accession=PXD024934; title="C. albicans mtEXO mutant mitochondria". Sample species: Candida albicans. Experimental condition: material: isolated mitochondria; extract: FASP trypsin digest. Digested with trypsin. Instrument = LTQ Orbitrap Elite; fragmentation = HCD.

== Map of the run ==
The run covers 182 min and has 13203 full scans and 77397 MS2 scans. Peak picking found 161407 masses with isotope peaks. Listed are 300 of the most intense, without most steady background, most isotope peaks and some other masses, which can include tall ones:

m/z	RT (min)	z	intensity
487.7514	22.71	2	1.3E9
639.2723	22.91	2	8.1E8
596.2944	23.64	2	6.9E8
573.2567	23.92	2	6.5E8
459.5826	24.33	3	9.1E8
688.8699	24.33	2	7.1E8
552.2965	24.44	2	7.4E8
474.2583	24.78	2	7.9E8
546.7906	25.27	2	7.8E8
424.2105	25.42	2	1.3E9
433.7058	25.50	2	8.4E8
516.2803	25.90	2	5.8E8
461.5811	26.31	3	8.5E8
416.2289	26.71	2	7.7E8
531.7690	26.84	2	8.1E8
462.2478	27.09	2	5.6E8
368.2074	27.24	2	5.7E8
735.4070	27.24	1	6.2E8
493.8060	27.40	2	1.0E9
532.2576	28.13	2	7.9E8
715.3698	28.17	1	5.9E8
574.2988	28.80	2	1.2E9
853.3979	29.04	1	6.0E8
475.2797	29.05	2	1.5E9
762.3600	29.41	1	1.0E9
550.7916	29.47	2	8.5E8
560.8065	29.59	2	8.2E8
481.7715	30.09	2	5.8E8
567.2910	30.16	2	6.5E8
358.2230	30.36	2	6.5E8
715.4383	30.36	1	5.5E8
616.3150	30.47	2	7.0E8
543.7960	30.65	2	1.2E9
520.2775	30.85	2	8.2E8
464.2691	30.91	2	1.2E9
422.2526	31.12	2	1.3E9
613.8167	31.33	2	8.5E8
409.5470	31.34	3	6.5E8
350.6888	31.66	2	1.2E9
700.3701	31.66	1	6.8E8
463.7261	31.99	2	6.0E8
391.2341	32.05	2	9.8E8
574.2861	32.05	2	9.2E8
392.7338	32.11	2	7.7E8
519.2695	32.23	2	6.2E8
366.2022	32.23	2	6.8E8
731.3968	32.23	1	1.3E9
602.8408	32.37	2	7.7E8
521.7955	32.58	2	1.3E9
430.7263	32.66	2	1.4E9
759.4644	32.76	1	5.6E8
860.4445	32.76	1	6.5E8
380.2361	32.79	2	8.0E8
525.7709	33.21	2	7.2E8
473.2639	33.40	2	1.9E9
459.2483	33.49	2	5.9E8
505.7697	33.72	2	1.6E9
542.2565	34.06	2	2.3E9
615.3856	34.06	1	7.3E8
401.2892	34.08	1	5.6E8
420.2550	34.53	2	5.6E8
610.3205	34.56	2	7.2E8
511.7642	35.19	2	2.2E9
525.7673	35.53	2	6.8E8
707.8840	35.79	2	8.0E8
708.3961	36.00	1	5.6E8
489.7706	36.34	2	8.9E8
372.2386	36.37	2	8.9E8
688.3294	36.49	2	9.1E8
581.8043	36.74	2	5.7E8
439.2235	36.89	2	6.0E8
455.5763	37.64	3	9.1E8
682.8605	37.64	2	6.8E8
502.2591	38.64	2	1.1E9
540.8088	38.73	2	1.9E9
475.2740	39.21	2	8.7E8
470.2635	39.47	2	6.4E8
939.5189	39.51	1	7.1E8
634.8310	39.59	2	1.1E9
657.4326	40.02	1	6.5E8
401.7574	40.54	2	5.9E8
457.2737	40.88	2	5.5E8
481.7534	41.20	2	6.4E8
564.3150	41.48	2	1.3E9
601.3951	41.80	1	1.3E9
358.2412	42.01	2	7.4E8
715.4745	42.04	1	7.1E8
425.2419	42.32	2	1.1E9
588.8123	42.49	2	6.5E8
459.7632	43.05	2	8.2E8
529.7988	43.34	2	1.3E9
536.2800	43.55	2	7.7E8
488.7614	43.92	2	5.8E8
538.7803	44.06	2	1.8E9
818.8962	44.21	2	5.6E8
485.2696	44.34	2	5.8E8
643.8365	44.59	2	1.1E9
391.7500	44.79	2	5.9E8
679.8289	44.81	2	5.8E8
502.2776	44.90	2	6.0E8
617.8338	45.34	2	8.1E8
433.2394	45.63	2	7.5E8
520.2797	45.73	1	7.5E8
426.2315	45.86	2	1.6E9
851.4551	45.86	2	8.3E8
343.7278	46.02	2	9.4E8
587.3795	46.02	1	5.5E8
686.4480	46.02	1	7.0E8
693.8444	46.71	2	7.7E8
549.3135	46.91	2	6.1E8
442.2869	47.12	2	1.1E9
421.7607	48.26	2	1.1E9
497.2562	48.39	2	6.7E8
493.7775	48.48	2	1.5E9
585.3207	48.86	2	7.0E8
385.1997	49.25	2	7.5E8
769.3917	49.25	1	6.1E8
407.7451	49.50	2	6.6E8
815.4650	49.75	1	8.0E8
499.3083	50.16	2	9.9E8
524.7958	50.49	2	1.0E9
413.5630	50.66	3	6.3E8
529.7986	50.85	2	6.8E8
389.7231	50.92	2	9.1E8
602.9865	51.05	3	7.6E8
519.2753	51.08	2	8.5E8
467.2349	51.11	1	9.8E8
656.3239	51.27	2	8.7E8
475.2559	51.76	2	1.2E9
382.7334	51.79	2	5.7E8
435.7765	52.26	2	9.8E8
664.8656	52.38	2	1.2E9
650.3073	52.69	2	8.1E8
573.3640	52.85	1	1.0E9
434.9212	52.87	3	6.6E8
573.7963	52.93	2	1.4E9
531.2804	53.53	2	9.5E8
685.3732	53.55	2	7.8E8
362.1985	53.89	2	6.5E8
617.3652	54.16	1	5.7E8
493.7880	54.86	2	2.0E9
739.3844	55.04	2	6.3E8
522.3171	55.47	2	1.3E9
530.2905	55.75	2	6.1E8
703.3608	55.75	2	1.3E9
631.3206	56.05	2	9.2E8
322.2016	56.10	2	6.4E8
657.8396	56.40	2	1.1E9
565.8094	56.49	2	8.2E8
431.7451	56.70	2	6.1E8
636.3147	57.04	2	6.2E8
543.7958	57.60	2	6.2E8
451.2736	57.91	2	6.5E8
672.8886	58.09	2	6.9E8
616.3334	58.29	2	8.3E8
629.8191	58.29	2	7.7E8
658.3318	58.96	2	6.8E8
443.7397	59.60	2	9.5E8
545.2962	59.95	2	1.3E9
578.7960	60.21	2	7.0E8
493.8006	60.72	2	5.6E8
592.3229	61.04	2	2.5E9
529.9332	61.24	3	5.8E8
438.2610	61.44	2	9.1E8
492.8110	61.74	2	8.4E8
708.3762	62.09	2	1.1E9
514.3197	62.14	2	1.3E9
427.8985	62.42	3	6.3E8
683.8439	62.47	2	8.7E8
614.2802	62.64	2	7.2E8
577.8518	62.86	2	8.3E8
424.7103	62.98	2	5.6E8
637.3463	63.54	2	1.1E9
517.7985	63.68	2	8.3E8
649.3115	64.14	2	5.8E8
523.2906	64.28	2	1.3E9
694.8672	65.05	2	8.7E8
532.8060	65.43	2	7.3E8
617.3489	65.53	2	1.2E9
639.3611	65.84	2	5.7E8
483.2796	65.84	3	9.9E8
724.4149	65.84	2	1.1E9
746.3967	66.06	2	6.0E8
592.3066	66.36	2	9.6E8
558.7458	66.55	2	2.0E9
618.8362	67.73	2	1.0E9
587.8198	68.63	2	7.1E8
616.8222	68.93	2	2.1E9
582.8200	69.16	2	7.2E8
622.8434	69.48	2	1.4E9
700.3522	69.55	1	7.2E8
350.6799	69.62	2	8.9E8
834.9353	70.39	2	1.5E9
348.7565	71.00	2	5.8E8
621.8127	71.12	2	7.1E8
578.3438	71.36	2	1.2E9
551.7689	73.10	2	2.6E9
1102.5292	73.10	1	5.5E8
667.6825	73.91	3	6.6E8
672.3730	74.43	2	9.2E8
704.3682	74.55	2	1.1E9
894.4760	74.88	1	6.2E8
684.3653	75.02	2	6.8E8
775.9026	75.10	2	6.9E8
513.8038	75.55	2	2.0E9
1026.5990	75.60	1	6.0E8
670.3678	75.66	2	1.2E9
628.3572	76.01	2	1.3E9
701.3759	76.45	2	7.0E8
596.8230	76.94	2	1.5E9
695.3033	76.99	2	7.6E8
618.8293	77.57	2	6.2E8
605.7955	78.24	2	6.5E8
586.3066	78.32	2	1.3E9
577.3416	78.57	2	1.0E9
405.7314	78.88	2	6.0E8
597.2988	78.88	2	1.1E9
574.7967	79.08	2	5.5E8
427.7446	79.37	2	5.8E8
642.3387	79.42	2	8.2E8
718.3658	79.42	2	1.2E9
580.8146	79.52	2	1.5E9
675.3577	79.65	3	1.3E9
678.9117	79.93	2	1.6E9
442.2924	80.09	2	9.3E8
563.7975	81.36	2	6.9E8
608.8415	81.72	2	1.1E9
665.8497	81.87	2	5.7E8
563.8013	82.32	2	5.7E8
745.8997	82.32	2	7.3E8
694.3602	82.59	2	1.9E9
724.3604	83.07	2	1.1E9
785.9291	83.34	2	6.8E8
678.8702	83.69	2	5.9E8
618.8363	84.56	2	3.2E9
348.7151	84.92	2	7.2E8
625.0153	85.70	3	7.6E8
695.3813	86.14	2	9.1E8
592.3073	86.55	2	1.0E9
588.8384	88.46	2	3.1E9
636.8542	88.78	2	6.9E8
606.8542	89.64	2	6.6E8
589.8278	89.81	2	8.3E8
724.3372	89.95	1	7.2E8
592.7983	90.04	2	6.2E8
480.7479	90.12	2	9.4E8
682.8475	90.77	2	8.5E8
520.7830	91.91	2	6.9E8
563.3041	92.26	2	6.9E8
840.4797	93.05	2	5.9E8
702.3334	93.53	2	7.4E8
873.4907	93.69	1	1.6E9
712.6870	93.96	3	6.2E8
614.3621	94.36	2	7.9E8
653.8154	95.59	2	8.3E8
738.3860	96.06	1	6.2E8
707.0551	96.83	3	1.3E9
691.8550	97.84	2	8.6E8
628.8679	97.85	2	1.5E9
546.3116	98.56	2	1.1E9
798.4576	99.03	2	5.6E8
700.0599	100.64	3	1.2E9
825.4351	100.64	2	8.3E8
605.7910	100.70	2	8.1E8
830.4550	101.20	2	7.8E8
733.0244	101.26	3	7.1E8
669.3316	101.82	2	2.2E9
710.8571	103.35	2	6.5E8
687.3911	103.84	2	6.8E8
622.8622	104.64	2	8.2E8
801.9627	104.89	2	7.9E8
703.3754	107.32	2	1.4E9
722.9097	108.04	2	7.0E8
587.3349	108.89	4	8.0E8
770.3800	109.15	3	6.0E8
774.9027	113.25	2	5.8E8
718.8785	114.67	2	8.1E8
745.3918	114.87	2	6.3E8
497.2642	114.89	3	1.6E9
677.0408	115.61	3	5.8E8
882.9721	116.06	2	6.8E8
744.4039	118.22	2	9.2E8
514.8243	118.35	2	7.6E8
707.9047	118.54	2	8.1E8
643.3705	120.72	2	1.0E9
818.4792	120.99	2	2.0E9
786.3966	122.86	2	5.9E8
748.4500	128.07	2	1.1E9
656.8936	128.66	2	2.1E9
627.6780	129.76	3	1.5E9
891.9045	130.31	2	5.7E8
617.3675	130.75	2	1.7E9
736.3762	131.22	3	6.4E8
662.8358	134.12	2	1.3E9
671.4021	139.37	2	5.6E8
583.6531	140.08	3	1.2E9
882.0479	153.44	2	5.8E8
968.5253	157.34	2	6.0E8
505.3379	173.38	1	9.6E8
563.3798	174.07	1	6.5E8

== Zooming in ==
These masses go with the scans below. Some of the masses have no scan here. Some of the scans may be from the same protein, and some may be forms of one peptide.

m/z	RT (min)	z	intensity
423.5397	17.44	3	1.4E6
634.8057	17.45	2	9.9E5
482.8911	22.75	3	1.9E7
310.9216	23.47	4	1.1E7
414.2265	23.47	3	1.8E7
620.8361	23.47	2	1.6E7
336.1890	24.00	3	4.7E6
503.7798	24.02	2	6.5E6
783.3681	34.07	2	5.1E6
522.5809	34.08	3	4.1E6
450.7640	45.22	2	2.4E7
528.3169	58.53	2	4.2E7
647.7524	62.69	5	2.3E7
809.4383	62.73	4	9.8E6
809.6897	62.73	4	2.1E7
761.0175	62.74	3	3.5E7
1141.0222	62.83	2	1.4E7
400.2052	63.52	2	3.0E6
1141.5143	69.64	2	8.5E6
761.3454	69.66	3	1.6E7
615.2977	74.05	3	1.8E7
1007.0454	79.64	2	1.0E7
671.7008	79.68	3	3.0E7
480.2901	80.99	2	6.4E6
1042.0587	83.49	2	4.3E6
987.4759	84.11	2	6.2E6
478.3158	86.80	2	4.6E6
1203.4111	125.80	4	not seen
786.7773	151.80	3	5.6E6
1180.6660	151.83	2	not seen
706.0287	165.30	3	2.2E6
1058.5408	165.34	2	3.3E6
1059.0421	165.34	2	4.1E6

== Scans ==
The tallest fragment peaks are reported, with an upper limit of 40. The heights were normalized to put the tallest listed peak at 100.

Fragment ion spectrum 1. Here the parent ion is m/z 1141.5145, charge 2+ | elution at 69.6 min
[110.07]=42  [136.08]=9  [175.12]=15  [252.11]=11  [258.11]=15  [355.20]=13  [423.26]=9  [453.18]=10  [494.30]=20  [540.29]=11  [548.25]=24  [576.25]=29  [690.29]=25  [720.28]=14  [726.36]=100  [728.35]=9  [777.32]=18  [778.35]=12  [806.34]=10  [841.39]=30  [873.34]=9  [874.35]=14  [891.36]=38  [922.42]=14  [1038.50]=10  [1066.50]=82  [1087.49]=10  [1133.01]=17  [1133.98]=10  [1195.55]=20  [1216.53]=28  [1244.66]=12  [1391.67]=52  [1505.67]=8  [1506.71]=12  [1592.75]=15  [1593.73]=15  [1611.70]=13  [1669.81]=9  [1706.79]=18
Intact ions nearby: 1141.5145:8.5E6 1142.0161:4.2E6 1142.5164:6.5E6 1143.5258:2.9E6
Proposed peptides:
  SSTYHNSNPVEPQN[Deamidated]GEFFAR | 99%
From: Mitochondrial 37S ribosomal protein YMR31 (CAALFM_C502190CA, A0A1D8PND4)
Labelled peaks:
110.07  imm(H)
136.08  imm(Y)
175.12  y1+
252.11  HN internal
258.11  b3-H2O+
540.29  y4+
548.25  a5+
576.25  b5+
690.29  b6+
726.36  y6+
777.32  b7+
841.39  y7+
873.34  b8-H2O+
874.35  b8-NH3+
891.36  b8+
922.42  y16++
1066.50  y9+
1087.49  b10+
1133.01  precursor-NH3++
1195.55  y10+
1216.53  b11+
1391.67  y12+
1592.75  y14+
1706.79  y15+

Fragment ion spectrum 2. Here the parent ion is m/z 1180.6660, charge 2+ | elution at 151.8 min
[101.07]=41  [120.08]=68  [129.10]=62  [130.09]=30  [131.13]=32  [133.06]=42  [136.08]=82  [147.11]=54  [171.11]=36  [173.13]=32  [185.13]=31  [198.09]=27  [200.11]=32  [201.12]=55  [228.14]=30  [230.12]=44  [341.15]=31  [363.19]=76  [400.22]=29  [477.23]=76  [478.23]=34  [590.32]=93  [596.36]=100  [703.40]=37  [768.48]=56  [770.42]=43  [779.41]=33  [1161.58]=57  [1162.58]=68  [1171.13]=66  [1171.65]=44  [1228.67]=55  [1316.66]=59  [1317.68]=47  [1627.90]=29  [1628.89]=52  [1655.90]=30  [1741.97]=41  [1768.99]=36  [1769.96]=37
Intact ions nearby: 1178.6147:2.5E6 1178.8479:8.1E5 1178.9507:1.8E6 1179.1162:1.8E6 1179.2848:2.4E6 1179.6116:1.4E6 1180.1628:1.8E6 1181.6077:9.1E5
Proposed peptides:
  SLAQVLRPYAEIQSVILNSEK picked at isotope +2 | 90%
From: Nrd1 complex RNA-binding subunit (CAALFM_C500790CA, A0A1D8PN05)
Labelled peaks:
101.07  imm(Q)
129.10  y1-H2O+
130.09  y1-NH3+
136.08  imm(Y)
147.11  y1+
173.13  a2+
185.13  LA internal
201.12  b2+
228.14  QV internal
363.19  y3+
400.22  b4+
477.23  y4+
590.32  y5+
703.40  y6+
768.48  b7+
770.42  b14-NH3++
1171.13  precursor-NH3++
1228.67  b11+
1655.90  b15+
1768.99  b16+

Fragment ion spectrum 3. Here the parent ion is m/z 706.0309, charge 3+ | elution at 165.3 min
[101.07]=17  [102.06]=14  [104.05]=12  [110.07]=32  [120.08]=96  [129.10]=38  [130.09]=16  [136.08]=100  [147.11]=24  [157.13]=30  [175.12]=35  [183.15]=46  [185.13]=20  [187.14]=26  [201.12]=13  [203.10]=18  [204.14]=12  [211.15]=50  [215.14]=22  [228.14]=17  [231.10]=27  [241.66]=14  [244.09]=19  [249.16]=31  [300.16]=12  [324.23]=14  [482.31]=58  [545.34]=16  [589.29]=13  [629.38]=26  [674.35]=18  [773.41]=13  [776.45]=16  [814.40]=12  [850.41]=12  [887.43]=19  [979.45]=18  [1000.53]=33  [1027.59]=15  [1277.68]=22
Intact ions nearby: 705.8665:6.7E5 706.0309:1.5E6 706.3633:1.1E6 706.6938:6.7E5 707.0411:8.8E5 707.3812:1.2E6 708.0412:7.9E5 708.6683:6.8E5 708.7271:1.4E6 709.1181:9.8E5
Proposed peptides:
  TEMEPLLPLIENFEQQGK | 90%
From: CBK1 kinase activator protein MOB2 (MOB2, Q5ABC6)
Labelled peaks:
101.07  imm(Q)
102.06  imm(E)
104.05  imm(M)
120.08  imm(F)
129.10  y1-H2O+
130.09  y1-NH3+
147.11  y1+
203.10  a2+
204.14  y2+
231.10  b2+
324.23  PLL internal
589.29  y5+
814.40  b7+
850.41  y7+
979.45  y8+
Further peaks fit a co-eluting peptide: SSYLHIGELVDQFFPPIR (3+), giving y1+ 175.12, y4+ 482.31, y5+ 629.38, y6+ 776.45, b8+ 887.43

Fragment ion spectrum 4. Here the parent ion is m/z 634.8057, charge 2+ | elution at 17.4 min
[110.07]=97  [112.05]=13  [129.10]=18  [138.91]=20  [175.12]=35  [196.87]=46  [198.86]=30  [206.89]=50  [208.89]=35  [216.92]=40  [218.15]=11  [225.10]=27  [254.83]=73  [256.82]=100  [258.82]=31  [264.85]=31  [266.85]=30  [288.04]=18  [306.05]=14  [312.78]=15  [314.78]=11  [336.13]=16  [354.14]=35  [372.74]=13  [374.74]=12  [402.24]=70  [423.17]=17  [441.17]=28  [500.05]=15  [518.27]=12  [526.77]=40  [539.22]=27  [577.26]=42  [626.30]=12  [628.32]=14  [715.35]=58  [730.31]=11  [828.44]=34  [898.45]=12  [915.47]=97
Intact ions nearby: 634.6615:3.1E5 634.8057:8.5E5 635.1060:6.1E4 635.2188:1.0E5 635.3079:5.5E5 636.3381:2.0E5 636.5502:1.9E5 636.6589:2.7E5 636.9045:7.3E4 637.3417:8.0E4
Proposed peptides:
  DTHSISTQSHR | 99%
From: Coupling of ubiquitin conjugation to ER degradation protein 1 (CUE1, Q59NY7)
Labelled peaks:
110.07  imm(H)
175.12  y1+
336.13  b3-H2O+
354.14  b3+
423.17  b4-H2O+
441.17  b4+
526.77  y9++
626.30  precursor-NH3++
628.32  y5+
715.35  y6+
828.44  y7+
898.45  y8-NH3+
915.47  y8+

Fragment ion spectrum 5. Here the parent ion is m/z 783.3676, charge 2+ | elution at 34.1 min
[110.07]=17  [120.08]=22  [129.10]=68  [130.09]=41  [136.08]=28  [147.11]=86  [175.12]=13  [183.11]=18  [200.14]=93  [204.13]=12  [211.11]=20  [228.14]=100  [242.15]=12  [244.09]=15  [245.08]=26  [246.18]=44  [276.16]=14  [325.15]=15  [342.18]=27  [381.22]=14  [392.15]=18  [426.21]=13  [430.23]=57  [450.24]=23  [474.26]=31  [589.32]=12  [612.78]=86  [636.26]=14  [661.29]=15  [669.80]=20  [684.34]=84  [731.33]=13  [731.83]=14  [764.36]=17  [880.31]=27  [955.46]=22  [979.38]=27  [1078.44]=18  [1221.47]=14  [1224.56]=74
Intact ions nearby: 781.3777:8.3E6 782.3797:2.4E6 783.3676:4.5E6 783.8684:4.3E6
Proposed peptides:
  NLNPGDHNDEDVVK | 99%
From: mRNA 3'-end-processing protein RNA14 (RNA14, Q5AM44)
Labelled peaks:
110.07  imm(H)
129.10  y1-H2O+
130.09  y1-NH3+
147.11  y1+
200.14  a2+
211.11  b2-NH3+
228.14  b2+
245.08  DE internal
246.18  y2+
325.15  b3-NH3+
342.18  b3+
589.32  y5+
612.78  y11++
661.29  y12-NH3++
669.80  y12++
955.46  y8+
1224.56  y11+

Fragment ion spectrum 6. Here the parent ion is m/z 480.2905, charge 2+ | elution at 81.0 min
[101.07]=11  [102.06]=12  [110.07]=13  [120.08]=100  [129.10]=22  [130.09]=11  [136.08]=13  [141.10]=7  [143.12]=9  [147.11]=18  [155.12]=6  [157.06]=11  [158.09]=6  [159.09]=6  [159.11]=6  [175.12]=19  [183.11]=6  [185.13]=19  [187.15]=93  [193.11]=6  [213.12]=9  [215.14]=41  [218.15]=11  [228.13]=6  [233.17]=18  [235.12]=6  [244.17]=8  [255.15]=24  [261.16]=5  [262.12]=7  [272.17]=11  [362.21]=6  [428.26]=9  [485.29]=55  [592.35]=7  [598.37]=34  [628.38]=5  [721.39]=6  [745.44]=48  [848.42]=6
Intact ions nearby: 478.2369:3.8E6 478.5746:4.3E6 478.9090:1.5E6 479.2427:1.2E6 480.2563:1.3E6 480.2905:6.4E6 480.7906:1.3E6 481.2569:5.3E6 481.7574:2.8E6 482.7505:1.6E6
Proposed peptides:
  TLFLGGVPR | 99%
From: Nrd1 complex RNA-binding subunit (CAALFM_C500790CA, A0A1D8PN05)
Labelled peaks:
120.08  imm(F)
158.09  y1-NH3+
175.12  y1+
187.15  a2+
215.14  b2+
228.13  LGG internal
233.17  LF-CO internal
255.15  y2-NH3+
261.16  LF internal
272.17  y2+
362.21  b3+
428.26  y4+
485.29  y5+
598.37  y6+
745.44  y7+

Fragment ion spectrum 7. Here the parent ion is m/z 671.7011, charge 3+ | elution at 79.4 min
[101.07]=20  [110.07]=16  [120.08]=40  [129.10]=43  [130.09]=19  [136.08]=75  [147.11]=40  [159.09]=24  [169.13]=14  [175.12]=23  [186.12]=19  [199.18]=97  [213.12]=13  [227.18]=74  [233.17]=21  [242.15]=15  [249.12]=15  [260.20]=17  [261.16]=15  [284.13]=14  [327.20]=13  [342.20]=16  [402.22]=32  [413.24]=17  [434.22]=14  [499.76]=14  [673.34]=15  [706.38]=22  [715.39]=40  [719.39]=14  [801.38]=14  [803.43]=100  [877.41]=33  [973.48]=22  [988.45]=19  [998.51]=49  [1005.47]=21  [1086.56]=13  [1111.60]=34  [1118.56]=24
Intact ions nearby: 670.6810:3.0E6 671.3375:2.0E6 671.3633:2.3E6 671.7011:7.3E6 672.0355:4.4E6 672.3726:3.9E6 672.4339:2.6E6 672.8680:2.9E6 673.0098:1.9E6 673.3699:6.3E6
Proposed peptides:
  AAGPHPLAPEGLVPSGLNSTK | 90%
From: Mitochondrial 37S ribosomal protein YMR31 (CAALFM_C502190CA, A0A1D8PND4)
Labelled peaks:
110.07  imm(H)
129.10  y1-H2O+
130.09  y1-NH3+
147.11  y1+
284.13  PEG internal
402.22  y8++
434.22  b5+
499.76  b11++
706.38  y7+
715.39  b8+
803.43  y8+
998.51  b11+
1111.60  b12+

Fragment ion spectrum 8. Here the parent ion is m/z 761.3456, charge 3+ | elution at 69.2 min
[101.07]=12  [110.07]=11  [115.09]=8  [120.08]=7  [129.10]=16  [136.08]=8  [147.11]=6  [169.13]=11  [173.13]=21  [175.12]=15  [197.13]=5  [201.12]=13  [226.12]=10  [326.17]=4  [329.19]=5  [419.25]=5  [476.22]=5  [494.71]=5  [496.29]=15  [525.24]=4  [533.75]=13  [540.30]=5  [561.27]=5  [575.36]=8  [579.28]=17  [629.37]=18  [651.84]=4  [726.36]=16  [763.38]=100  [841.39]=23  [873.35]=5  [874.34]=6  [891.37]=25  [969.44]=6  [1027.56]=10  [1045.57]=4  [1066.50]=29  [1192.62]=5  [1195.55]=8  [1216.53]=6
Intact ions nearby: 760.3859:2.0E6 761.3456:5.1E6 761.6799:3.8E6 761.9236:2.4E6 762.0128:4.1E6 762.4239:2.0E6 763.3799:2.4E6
The same neutral mass as scan 1, in a different charge state and at about the same time. Shared peaks include scan 1's b8+, b11+, y1+, y4+, y6+, y7+, y9+ and y10+.
Proposed peptides:
  SSTYHNSNPVEPQN[Deamidated]GEFFAR | 90%
From: Mitochondrial 37S ribosomal protein YMR31 (CAALFM_C502190CA, A0A1D8PND4)
Labelled peaks:
101.07  imm(Q)
110.07  imm(H)
120.08  imm(F)
136.08  imm(Y)
175.12  y1+
326.17  PVE internal
476.22  y8-H2O++
494.71  b9++
525.24  y9-NH3++
533.75  y9++
540.30  y4+
726.36  y6+
841.39  y7+
873.35  b8-H2O+
874.34  b8-NH3+
891.37  b8+
969.44  y8+
1066.50  y9+
1195.55  y10+
1216.53  b11+

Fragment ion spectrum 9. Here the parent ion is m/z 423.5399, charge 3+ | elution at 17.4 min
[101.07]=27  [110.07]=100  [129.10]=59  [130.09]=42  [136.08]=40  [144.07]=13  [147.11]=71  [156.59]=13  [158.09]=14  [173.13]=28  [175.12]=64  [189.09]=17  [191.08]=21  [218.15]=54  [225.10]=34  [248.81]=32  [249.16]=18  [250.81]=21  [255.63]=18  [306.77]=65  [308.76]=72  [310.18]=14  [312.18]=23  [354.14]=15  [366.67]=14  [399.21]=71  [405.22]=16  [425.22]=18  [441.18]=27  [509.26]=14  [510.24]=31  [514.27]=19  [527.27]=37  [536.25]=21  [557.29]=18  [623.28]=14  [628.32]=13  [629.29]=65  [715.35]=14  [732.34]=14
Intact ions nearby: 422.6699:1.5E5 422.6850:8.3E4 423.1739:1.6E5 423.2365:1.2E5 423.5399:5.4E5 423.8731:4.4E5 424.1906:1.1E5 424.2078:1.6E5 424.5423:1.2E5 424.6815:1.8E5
Same neutral mass as scan 4, at another charge and at about the same time. Shared peaks include that scan's b3+, b4+, y1+, y5+ and y6+.
Proposed peptides:
  DTHSISTQSHR | 99%
From: Coupling of ubiquitin conjugation to ER degradation protein 1 (CUE1, Q59NY7)
Labelled peaks:
101.07  imm(Q)
110.07  imm(H)
156.59  y2++
158.09  y1-NH3+
175.12  y1+
189.09  a2+
255.63  y4-NH3++
312.18  y2+
354.14  b3+
399.21  y3+
425.22  HSIS internal
441.18  b4+
509.26  y4-H2O+
510.24  y4-NH3+
527.27  y4+
536.25  b5-H2O+
623.28  b6-H2O+
628.32  y5+
715.35  y6+

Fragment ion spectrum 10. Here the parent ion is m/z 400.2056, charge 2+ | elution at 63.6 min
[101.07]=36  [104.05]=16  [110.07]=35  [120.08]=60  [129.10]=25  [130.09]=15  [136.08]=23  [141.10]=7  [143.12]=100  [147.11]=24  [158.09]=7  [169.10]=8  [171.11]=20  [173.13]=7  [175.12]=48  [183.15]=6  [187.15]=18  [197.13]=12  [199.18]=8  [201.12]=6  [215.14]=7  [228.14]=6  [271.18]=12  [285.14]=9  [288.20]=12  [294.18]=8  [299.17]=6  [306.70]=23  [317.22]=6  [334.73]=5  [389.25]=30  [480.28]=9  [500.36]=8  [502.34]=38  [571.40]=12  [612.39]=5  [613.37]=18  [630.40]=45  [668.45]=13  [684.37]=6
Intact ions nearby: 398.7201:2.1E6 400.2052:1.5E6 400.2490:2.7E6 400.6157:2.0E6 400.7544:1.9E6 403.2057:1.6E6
Proposed peptides:
  DGFYGIK | 98%
From: Uncharacterized protein (CAALFM_C204730WA, A0A1D8PH86)
Labelled peaks:
120.08  imm(F)
129.10  y1-H2O+
130.09  y1-NH3+
136.08  imm(Y)
147.11  y1+
317.22  y3+
480.28  y4+
684.37  y6+

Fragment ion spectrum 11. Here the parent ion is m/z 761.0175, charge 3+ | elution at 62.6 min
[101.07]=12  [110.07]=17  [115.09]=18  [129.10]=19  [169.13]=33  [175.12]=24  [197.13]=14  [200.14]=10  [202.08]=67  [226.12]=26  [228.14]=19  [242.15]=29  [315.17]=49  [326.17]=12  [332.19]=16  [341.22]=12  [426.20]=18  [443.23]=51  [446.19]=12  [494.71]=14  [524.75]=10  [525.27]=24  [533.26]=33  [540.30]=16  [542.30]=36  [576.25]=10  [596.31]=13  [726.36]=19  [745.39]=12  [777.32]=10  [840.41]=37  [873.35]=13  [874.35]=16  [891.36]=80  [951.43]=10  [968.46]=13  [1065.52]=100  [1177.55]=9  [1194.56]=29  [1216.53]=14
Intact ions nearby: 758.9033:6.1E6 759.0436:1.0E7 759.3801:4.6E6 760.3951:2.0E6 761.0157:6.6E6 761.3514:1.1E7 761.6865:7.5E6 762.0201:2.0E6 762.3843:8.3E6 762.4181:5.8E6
Relative to scan 1, the neutral mass is about 0.98 Da lighter. Shared peaks include that scan's b5+, b7+, b8+, b11+, y1+, y4+ and y6+. Moved by the same mass: scan 1's y7+ to 840.41, y9+ to 1065.52, y10+ to 1194.56.
Proposed peptides:
  SSTYHNSNPVEPQNGEFFAR | 99%
From: Mitochondrial 37S ribosomal protein YMR31 (CAALFM_C502190CA, A0A1D8PND4)
Labelled peaks:
101.07  imm(Q)
110.07  imm(H)
169.13  PV-CO internal
175.12  y1+
197.13  PV internal
202.08  NS internal
226.12  PQ internal
326.17  PVE internal
446.19  b8++
494.71  b9++
524.75  y9-NH3++
533.26  y9++
540.30  y4+
576.25  b5+
726.36  y6+
777.32  b7+
840.41  y7+
873.35  b8-H2O+
874.35  b8-NH3+
891.36  b8+
951.43  y8-NH3+
968.46  y8+
1065.52  y9+
1194.56  y10+
1216.53  b11+

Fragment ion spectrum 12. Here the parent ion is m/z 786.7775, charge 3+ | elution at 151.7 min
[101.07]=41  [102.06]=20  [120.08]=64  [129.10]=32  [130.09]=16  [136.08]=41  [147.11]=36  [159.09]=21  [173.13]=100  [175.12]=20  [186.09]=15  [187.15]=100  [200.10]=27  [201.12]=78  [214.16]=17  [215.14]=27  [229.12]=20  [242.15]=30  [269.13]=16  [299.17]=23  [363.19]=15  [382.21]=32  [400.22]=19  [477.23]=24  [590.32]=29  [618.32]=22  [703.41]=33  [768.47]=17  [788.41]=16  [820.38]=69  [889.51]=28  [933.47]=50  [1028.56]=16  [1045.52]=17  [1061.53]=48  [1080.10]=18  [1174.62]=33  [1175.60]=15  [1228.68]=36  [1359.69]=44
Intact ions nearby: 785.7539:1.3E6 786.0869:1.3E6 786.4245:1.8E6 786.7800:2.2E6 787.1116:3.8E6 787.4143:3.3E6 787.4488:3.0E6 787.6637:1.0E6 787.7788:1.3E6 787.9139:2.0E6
Proposed peptides:
  SLAQVLRPYAEIQSVILNSEK | 99%
From: Nrd1 complex RNA-binding subunit (CAALFM_C500790CA, A0A1D8PN05)
Labelled peaks:
101.07  imm(Q)
102.06  imm(E)
129.10  y1-H2O+
130.09  y1-NH3+
136.08  imm(Y)
147.11  y1+
173.13  a2+
201.12  b2+
299.17  AQV internal
363.19  y3+
382.21  b4-H2O+
400.22  b4+
477.23  y4+
590.32  y5+
703.41  y6+
768.47  b7+
889.51  y8+
1228.68  b11+

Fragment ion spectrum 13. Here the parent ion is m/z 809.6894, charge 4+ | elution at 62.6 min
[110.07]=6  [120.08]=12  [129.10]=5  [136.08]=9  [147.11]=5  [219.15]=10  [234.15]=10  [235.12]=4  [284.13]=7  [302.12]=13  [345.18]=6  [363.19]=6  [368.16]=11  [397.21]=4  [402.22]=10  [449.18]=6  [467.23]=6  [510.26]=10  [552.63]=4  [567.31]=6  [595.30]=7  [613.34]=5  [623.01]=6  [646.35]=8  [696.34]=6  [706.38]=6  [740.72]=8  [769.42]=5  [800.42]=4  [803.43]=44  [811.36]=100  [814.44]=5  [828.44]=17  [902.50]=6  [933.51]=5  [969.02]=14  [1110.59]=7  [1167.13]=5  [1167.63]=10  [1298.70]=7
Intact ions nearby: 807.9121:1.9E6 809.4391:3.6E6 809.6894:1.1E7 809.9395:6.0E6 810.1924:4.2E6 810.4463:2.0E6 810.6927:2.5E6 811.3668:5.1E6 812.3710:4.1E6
Proposed peptides:
  FVGGPHPAPKPHAAGPHPLAPEGLVPSGLNSTK picked at isotope +1 | 90%
From: Mitochondrial 37S ribosomal protein YMR31 (CAALFM_C502190CA, A0A1D8PND4)
Labelled peaks:
110.07  imm(H)
120.08  imm(F)
129.10  y1-H2O+
147.11  y1+
219.15  a2+
235.12  PH internal
284.13  PEG internal
345.18  y7-NH3++
397.21  PEGL internal
402.22  y8++
552.63  b17+++
567.31  a6+
595.30  b6+
646.35  b20+++
706.38  y7+
740.72  b23+++
803.43  y8+
828.44  b17++
902.50  y9+
933.51  b19++
969.02  b20++
1110.59  b23++
1167.13  b24++
1167.63  b24++ isotope
1298.70  y13+

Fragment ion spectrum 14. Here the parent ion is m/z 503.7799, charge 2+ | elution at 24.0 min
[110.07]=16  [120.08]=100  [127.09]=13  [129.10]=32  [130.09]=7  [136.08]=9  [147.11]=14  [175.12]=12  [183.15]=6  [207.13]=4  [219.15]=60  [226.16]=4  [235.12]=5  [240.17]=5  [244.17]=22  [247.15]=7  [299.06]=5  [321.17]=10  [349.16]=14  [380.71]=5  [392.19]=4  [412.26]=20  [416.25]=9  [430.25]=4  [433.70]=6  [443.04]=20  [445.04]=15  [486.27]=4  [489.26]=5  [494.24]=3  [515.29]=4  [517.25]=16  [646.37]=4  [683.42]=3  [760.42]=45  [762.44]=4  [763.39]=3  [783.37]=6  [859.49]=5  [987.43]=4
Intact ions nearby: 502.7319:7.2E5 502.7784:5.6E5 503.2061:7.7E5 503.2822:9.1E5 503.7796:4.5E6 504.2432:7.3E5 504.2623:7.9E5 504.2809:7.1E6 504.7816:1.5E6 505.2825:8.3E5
Proposed peptides:
  FVGGPHPAPK | 99%
From: Mitochondrial 37S ribosomal protein YMR31 (CAALFM_C502190CA, A0A1D8PND4)
Labelled peaks:
110.07  imm(H)
120.08  imm(F)
129.10  y1-H2O+
130.09  y1-NH3+
147.11  y1+
207.13  PH-CO internal
219.15  a2+
226.16  y2-H2O+
235.12  PH internal
244.17  y2+
247.15  b2+
349.16  GGPH internal
380.71  y8++
412.26  y4+
430.25  y9++
646.37  y6+
760.42  y8+
763.39  b8+

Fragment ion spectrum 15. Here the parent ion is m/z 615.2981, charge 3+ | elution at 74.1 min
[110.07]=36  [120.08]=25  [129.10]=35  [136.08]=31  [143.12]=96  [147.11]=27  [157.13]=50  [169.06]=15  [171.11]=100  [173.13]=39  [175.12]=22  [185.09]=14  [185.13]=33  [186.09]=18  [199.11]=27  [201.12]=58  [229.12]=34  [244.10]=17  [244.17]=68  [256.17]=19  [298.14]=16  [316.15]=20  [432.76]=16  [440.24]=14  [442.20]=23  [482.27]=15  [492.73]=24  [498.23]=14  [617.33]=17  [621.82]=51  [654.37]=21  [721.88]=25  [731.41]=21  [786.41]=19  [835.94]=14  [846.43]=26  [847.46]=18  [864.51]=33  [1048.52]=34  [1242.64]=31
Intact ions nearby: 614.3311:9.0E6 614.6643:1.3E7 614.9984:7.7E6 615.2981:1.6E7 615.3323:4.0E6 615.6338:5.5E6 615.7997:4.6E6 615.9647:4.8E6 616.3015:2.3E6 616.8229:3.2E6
Proposed peptides:
  GQDQC[Carbamidomethyl]YDLPLTIHQR | 90%
From: Uncharacterized protein (CAALFM_C204730WA, A0A1D8PH86)
Labelled peaks:
110.07  imm(H)
136.08  imm(Y)
169.06  b2-NH3+
175.12  y1+
186.09  b2+
432.76  y7++
440.24  y3+
654.37  y5+
864.51  y7+

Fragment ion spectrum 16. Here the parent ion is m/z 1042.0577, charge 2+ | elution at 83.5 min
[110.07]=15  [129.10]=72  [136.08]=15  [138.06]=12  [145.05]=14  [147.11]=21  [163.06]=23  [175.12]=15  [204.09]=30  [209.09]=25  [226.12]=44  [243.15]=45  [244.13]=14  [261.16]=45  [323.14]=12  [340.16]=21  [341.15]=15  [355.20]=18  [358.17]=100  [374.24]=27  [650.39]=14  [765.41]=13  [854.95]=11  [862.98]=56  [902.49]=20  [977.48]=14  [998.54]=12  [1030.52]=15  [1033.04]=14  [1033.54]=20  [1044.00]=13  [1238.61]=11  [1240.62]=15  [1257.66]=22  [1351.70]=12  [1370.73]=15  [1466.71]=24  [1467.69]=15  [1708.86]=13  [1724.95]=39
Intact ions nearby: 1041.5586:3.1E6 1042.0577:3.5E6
Proposed peptides: no peptide assigned

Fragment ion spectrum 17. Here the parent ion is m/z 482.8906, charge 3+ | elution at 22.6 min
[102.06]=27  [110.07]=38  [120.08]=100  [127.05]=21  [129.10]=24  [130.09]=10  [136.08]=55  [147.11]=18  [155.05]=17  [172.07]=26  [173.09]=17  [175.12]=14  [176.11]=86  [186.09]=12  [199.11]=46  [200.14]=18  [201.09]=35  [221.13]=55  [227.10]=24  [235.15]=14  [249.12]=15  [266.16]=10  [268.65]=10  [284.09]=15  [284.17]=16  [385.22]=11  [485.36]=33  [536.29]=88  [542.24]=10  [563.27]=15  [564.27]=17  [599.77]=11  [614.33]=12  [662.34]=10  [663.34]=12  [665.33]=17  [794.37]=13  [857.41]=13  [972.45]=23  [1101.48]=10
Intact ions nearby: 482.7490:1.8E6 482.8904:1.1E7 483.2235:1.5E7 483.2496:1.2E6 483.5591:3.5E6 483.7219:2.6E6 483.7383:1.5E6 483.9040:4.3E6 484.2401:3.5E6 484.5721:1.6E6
Proposed peptides: unassigned

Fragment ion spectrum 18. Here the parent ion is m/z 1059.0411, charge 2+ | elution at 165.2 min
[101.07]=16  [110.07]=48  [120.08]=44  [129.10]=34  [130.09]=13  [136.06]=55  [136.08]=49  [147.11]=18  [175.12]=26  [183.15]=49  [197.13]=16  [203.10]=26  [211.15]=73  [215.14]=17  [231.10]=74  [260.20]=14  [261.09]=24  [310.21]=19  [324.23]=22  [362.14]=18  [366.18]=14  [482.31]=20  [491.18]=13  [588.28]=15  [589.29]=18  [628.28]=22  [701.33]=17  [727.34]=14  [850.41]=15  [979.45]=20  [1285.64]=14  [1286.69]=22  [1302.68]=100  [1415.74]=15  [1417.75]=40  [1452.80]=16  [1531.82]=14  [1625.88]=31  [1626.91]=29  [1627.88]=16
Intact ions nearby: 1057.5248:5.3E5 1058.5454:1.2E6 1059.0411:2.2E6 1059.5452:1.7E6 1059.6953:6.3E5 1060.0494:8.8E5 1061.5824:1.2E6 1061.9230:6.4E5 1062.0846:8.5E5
Proposed peptides:
  TEMEPLLPLIENFEQQGK picked at isotope +1 | 99%
From: CBK1 kinase activator protein MOB2 (MOB2, Q5ABC6)
Labelled peaks:
101.07  imm(Q)
120.08  imm(F)
129.10  y1-H2O+
130.09  y1-NH3+
147.11  y1+
203.10  a2+
231.10  b2+
324.23  PLL internal
362.14  b3+
491.18  b4+
589.29  y5+
850.41  y7+
979.45  y8+
1285.64  y11-NH3+
1302.68  y11+
1415.74  y12+
1625.88  y14+

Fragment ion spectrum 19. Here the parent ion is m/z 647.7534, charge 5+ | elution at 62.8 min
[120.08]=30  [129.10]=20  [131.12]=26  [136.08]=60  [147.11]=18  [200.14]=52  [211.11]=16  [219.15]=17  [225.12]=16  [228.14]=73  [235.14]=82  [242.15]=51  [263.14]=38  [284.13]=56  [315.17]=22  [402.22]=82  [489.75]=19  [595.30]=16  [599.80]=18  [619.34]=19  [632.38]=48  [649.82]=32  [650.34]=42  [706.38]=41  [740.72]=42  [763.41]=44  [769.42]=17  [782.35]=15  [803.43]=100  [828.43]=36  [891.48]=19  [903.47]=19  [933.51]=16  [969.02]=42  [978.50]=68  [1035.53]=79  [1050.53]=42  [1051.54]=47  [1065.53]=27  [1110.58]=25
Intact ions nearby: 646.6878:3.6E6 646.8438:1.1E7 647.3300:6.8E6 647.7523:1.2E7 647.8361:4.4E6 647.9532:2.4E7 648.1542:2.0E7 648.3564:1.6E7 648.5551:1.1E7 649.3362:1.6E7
Against scan 7, this peptide measures about 1221.65 Da heavier. The peaks in common include that scan's y1+, y7+, y8+ and y8++. Shifted by that mass, divided by the ion's charge: scan 7's b11++ to 1110.58 (b23++ here).
Proposed peptides:
  FVGGPHPAPKPHAAGPHPLAPEGLVPSGLNSTK | 90%
From: Mitochondrial 37S ribosomal protein YMR31 (CAALFM_C502190CA, A0A1D8PND4)
Labelled peaks:
120.08  imm(F)
129.10  y1-H2O+
147.11  y1+
219.15  a2+
225.12  y4++
284.13  PEG internal
315.17  LNS internal
402.22  y8++
595.30  b6+
619.34  y6+
706.38  y7+
740.72  b23+++
803.43  y8+
828.43  b17++
933.51  b19++
969.02  b20++
1110.58  b23++

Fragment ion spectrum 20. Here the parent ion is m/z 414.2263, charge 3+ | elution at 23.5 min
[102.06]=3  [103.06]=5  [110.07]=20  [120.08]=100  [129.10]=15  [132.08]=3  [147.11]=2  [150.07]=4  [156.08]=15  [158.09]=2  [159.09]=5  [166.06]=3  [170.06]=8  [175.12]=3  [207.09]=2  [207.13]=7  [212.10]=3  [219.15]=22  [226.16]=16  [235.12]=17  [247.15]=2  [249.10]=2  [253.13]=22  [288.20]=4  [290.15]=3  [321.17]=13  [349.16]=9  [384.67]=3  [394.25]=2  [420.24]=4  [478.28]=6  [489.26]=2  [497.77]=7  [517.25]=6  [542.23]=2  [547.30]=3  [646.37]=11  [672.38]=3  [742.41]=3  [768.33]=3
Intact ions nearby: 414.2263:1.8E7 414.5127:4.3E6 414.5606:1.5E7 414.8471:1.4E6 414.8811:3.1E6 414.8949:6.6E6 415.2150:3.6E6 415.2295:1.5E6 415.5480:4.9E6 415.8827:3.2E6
Relative to scan 14, this peptide measures about 234.11 Da heavier. Shared peaks include scan 14's b2+. Moved by the same mass, divided by the ion's charge: scan 14's y2+ to 478.28 (y4+ here), y4+ to 646.37 (y6+ here), y8++ to 497.77 (y10++ here), y9++ to 547.30 (y11++ here).
Proposed peptides:
  FVGGPHPAPKPH | 99%
From: Mitochondrial 37S ribosomal protein YMR31 (CAALFM_C502190CA, A0A1D8PND4)
Labelled peaks:
110.07  imm(H)
120.08  imm(F)
156.08  y1+
212.10  GGP internal
219.15  a2+
226.16  PK internal
235.12  y2-H2O+
247.15  b2+
253.13  y2+
349.16  GGPH internal
394.25  PAPK internal
478.28  y4+
497.77  y10++
547.30  y11++
646.37  y6+

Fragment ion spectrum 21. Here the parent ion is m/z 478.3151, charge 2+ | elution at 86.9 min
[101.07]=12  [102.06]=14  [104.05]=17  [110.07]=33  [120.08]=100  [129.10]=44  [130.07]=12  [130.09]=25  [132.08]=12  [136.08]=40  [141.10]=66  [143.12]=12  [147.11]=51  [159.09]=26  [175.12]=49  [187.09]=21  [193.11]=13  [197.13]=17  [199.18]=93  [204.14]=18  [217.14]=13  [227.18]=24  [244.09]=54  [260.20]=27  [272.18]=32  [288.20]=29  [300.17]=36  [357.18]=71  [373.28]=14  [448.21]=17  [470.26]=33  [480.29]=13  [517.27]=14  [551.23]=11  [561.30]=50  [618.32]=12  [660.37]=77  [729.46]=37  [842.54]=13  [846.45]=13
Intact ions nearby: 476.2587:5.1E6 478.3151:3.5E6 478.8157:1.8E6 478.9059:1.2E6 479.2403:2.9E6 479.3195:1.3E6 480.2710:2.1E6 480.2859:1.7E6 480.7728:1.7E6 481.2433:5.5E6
Proposed peptides:
  LIDQLIIK | 99%
From: mRNA 3'-end-processing protein RNA14 (RNA14, Q5AM44)
Labelled peaks:
101.07  imm(Q)
129.10  y1-H2O+
130.09  y1-NH3+
147.11  y1+
199.18  a2+
227.18  b2+
260.20  y2+
357.18  IDQ internal
373.28  y3+
470.26  b4+
729.46  y6+
842.54  y7+

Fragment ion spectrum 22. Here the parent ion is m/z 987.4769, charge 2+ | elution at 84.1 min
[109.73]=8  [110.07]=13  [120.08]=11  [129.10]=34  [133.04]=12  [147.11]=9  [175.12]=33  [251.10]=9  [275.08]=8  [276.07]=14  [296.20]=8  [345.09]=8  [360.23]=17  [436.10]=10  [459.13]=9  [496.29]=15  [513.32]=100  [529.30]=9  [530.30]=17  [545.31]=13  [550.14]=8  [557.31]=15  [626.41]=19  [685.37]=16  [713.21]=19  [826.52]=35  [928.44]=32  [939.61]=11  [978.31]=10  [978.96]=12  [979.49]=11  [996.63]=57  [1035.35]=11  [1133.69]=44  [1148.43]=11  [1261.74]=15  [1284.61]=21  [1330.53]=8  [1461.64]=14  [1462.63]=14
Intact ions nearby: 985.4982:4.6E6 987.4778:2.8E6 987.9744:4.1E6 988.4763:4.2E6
Proposed peptides:
  DC[Carbamidomethyl]C[Carbamidomethyl]NYQHGISIIPIQR | 99%
From: Nrd1 complex RNA-binding subunit (CAALFM_C500790CA, A0A1D8PN05)
Labelled peaks:
110.07  imm(H)
133.04  imm(C(cam))
175.12  y1+
275.08  C[Carbamidomethyl]N internal
276.07  b2+
436.10  b3+
496.29  y4-NH3+
513.32  y4+
550.14  b4+
626.41  y5+
713.21  b5+
826.52  y7+
939.61  y8+
978.31  b7+
978.96  precursor-NH3++
996.63  y9+
1035.35  b8+
1133.69  y10+
1148.43  b9+
1261.74  y11+
1330.53  b11-H2O+
1461.64  b12+

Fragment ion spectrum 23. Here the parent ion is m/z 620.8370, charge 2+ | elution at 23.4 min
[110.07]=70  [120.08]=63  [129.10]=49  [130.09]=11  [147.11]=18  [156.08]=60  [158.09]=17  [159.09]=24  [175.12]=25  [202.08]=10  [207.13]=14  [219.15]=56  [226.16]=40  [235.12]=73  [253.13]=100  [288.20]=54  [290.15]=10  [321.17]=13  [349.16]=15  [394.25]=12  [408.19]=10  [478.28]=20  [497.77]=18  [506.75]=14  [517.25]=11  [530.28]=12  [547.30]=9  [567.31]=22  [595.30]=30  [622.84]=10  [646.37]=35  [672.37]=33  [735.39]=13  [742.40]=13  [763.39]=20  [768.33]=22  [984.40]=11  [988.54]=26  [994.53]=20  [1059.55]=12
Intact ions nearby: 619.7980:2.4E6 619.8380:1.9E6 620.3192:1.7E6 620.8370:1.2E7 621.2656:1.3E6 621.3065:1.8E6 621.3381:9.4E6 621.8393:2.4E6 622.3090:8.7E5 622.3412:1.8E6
The same neutral mass as scan 20, in a different charge state and at about the same time. The peaks in common include that scan's y1+, y2+, y4+, y6+, y10++ and y11++.
Proposed peptides:
  FVGGPHPAPKPH | 99%
From: Mitochondrial 37S ribosomal protein YMR31 (CAALFM_C502190CA, A0A1D8PND4)
Labelled peaks:
110.07  imm(H)
120.08  imm(F)
156.08  y1+
219.15  a2+
226.16  PK internal
235.12  y2-H2O+
253.13  y2+
349.16  GGPH internal
394.25  PAPK internal
478.28  y4+
497.77  y10++
547.30  y11++
567.31  a6+
595.30  b6+
646.37  y6+
763.39  b8+
988.54  b10+
994.53  y10+

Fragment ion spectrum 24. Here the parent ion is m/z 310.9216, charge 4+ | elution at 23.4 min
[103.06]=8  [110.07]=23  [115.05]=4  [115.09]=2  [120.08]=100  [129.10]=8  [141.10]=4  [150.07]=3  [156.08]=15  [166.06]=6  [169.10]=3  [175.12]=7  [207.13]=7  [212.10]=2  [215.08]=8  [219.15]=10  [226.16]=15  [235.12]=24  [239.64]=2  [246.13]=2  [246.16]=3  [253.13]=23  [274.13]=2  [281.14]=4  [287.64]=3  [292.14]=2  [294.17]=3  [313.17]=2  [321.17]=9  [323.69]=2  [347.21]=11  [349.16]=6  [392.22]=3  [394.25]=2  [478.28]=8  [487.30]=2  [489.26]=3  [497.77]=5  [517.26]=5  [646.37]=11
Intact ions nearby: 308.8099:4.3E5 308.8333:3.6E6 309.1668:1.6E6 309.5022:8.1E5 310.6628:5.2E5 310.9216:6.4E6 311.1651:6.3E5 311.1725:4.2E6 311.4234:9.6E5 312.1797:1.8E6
Same neutral mass as scan 20, at another charge and at about the same time. Recurring here: that scan's y1+, y2+, y4+, y6+ and y10++.
Proposed peptides:
  FVGGPHPAPKPH | 99%
From: Mitochondrial 37S ribosomal protein YMR31 (CAALFM_C502190CA, A0A1D8PND4)
Labelled peaks:
110.07  imm(H)
115.05  GG internal
120.08  imm(F)
141.10  PA-CO internal
156.08  y1+
169.10  PA internal
212.10  GGP internal
219.15  a2+
226.16  PK internal
235.12  y2-H2O+
239.64  y4++
253.13  y2+
292.14  GPH internal
294.17  y8+++
313.17  y9+++
323.69  y6++
349.16  GGPH internal
392.22  y7++
394.25  PAPK internal
478.28  y4+
489.26  y10-NH3++
497.77  y10++
646.37  y6+

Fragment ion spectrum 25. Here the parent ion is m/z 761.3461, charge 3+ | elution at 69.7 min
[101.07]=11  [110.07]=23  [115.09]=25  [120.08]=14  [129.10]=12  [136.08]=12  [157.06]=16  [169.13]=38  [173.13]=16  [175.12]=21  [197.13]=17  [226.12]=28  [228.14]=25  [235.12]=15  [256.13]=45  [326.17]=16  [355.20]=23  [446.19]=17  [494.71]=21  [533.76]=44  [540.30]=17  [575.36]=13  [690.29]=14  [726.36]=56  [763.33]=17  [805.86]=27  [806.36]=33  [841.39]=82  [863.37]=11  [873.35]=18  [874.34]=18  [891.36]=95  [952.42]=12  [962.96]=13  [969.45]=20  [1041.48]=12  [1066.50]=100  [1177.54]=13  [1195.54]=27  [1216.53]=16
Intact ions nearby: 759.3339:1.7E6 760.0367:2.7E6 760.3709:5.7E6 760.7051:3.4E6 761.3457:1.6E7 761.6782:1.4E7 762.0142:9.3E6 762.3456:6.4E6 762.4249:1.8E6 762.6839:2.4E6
The same precursor as scan 8. Shared peaks include that scan's y1+, y4+, y6+, y7+, y8+, y9+, y9++ and y10+.
Proposed peptides:
  SSTYHNSNPVEPQN[Deamidated]GEFFAR | 99%
From: Mitochondrial 37S ribosomal protein YMR31 (CAALFM_C502190CA, A0A1D8PND4)
Labelled peaks:
101.07  imm(Q)
110.07  imm(H)
120.08  imm(F)
136.08  imm(Y)
157.06  b2-H2O+
169.13  PV-CO internal
175.12  y1+
197.13  PV internal
226.12  PQ internal
326.17  PVE internal
446.19  b8++
494.71  b9++
533.76  y9++
540.30  y4+
690.29  b6+
726.36  y6+
841.39  y7+
863.37  a8+
873.35  b8-H2O+
874.34  b8-NH3+
891.36  b8+
952.42  y8-NH3+
969.45  y8+
1066.50  y9+
1177.54  y10-H2O+
1195.54  y10+
1216.53  b11+

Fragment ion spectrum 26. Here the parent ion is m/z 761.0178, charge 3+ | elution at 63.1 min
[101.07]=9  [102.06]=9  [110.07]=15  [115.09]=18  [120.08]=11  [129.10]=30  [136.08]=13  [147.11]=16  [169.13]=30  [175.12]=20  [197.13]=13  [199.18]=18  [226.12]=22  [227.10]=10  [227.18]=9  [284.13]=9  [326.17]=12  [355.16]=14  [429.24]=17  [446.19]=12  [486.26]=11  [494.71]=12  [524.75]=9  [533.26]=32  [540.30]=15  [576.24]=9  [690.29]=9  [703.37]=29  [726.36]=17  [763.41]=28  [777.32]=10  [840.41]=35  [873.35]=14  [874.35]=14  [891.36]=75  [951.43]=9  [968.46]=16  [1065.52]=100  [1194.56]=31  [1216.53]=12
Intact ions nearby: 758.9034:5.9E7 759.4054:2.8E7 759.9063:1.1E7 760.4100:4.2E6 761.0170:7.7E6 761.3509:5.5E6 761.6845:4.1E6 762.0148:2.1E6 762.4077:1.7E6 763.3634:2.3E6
Same precursor as scan 11. The peaks in common include scan 11's y1+, y4+, y6+, y7+, y8+, y9+, y9++ and y10+.
Proposed peptides:
  SSTYHNSNPVEPQNGEFFAR | 99%
From: Mitochondrial 37S ribosomal protein YMR31 (CAALFM_C502190CA, A0A1D8PND4)
Labelled peaks:
101.07  imm(Q)
102.06  imm(E)
110.07  imm(H)
120.08  imm(F)
136.08  imm(Y)
169.13  PV-CO internal
175.12  y1+
197.13  PV internal
226.12  PQ internal
227.10  EP internal
326.17  PVE internal
355.16  EPQ internal
446.19  b8++
494.71  b9++
524.75  y9-NH3++
533.26  y9++
540.30  y4+
576.24  b5+
690.29  b6+
726.36  y6+
777.32  b7+
840.41  y7+
873.35  b8-H2O+
874.35  b8-NH3+
891.36  b8+
951.43  y8-NH3+
968.46  y8+
1065.52  y9+
1194.56  y10+
1216.53  b11+

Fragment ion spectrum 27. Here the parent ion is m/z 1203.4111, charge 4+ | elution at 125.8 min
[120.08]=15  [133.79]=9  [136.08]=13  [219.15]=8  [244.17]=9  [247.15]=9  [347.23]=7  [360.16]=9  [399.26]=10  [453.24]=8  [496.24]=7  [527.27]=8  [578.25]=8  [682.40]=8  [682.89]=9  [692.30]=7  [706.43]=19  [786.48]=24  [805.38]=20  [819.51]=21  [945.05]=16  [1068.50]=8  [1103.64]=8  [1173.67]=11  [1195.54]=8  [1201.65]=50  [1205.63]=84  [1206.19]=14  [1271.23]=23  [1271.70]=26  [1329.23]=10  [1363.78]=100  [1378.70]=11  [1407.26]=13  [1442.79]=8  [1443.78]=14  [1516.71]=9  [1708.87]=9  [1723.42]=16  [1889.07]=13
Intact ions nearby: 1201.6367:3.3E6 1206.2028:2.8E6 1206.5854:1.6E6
Proposed peptides: no peptide assigned

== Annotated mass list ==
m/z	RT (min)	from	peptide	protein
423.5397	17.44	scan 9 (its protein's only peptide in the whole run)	DTHSISTQSHR	CUE1 (rests on one peptide)
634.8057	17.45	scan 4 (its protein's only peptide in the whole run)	DTHSISTQSHR	CUE1 (rests on one peptide)
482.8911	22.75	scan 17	unassigned	-
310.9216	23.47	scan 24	FVGGPHPAPKPH	Mitochondrial 37S ribosomal protein YMR31 (A0A1D8PND4)
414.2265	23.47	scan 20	FVGGPHPAPKPH	Mitochondrial 37S ribosomal protein YMR31 (A0A1D8PND4)
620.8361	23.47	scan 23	FVGGPHPAPKPH	Mitochondrial 37S ribosomal protein YMR31 (A0A1D8PND4)
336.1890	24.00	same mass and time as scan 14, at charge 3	FVGGPHPAPK	Mitochondrial 37S ribosomal protein YMR31 (A0A1D8PND4)
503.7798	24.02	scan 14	FVGGPHPAPK	Mitochondrial 37S ribosomal protein YMR31 (A0A1D8PND4)
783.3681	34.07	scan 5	NLNPGDHNDEDVVK	RNA14
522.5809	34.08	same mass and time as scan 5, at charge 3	NLNPGDHNDEDVVK	RNA14
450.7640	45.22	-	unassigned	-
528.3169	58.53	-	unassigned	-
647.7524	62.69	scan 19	FVGGPHPAPKPHAAGPHPLAPEGLVPSGLNSTK	Mitochondrial 37S ribosomal protein YMR31 (A0A1D8PND4)
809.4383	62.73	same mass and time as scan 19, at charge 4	FVGGPHPAPKPHAAGPHPLAPEGLVPSGLNSTK	Mitochondrial 37S ribosomal protein YMR31 (A0A1D8PND4)
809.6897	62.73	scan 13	FVGGPHPAPKPHAAGPHPLAPEGLVPSGLNSTK picked at isotope +1	Mitochondrial 37S ribosomal protein YMR31 (A0A1D8PND4)
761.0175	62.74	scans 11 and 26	SSTYHNSNPVEPQNGEFFAR	Mitochondrial 37S ribosomal protein YMR31 (A0A1D8PND4)
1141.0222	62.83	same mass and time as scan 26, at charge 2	SSTYHNSNPVEPQNGEFFAR	Mitochondrial 37S ribosomal protein YMR31 (A0A1D8PND4)
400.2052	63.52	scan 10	DGFYGIK	Uncharacterized protein (A0A1D8PH86)
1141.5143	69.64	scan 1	SSTYHNSNPVEPQN[Deamidated]GEFFAR	Mitochondrial 37S ribosomal protein YMR31 (A0A1D8PND4)
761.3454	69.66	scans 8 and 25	SSTYHNSNPVEPQN[Deamidated]GEFFAR	Mitochondrial 37S ribosomal protein YMR31 (A0A1D8PND4)
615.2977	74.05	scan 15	GQDQC[Carbamidomethyl]YDLPLTIHQR	Uncharacterized protein (A0A1D8PH86)
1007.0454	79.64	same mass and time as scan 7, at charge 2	AAGPHPLAPEGLVPSGLNSTK	Mitochondrial 37S ribosomal protein YMR31 (A0A1D8PND4)
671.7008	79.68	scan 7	AAGPHPLAPEGLVPSGLNSTK	Mitochondrial 37S ribosomal protein YMR31 (A0A1D8PND4)
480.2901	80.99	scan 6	TLFLGGVPR	Nrd1 complex RNA-binding subunit (A0A1D8PN05)
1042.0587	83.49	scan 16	unassigned	-
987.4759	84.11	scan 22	DC[Carbamidomethyl]C[Carbamidomethyl]NYQHGISIIPIQR	Nrd1 complex RNA-binding subunit (A0A1D8PN05)
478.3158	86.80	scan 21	LIDQLIIK	RNA14
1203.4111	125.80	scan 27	unassigned	-
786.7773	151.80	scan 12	SLAQVLRPYAEIQSVILNSEK	Nrd1 complex RNA-binding subunit (A0A1D8PN05)
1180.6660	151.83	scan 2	SLAQVLRPYAEIQSVILNSEK picked at isotope +2	Nrd1 complex RNA-binding subunit (A0A1D8PN05)
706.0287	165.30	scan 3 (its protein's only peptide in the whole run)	TEMEPLLPLIENFEQQGK	MOB2 (rests on one peptide)
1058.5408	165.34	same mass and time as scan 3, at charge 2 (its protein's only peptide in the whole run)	TEMEPLLPLIENFEQQGK	MOB2 (rests on one peptide)
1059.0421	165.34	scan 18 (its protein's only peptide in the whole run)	TEMEPLLPLIENFEQQGK picked at isotope +1	MOB2 (rests on one peptide)

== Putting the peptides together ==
- Scans 1, 7, 8, 11, 13, 14, 19, 20, 23, 24, 25 and 26: 5 peptides of Mitochondrial 37S ribosomal protein YMR31 (CAALFM_C502190CA, A0A1D8PND4). These scans cover residues 16-68 of its 97 residues.
- Scans 2, 6, 12 and 22: 3 peptides of Nrd1 complex RNA-binding subunit (CAALFM_C500790CA, A0A1D8PN05). These scans cover residues 434-442, 448-468 and 508-523 of its 698 residues.
- Scans 5 and 21: 2 peptides of mRNA 3'-end-processing protein RNA14 (RNA14, Q5AM44). These scans cover residues 36-43 and 236-249 of its 791 residues.
- Scans 10 and 15: 2 peptides of Uncharacterized protein (CAALFM_C204730WA, A0A1D8PH86). These scans cover residues 137-143 and 339-353 of its 535 residues.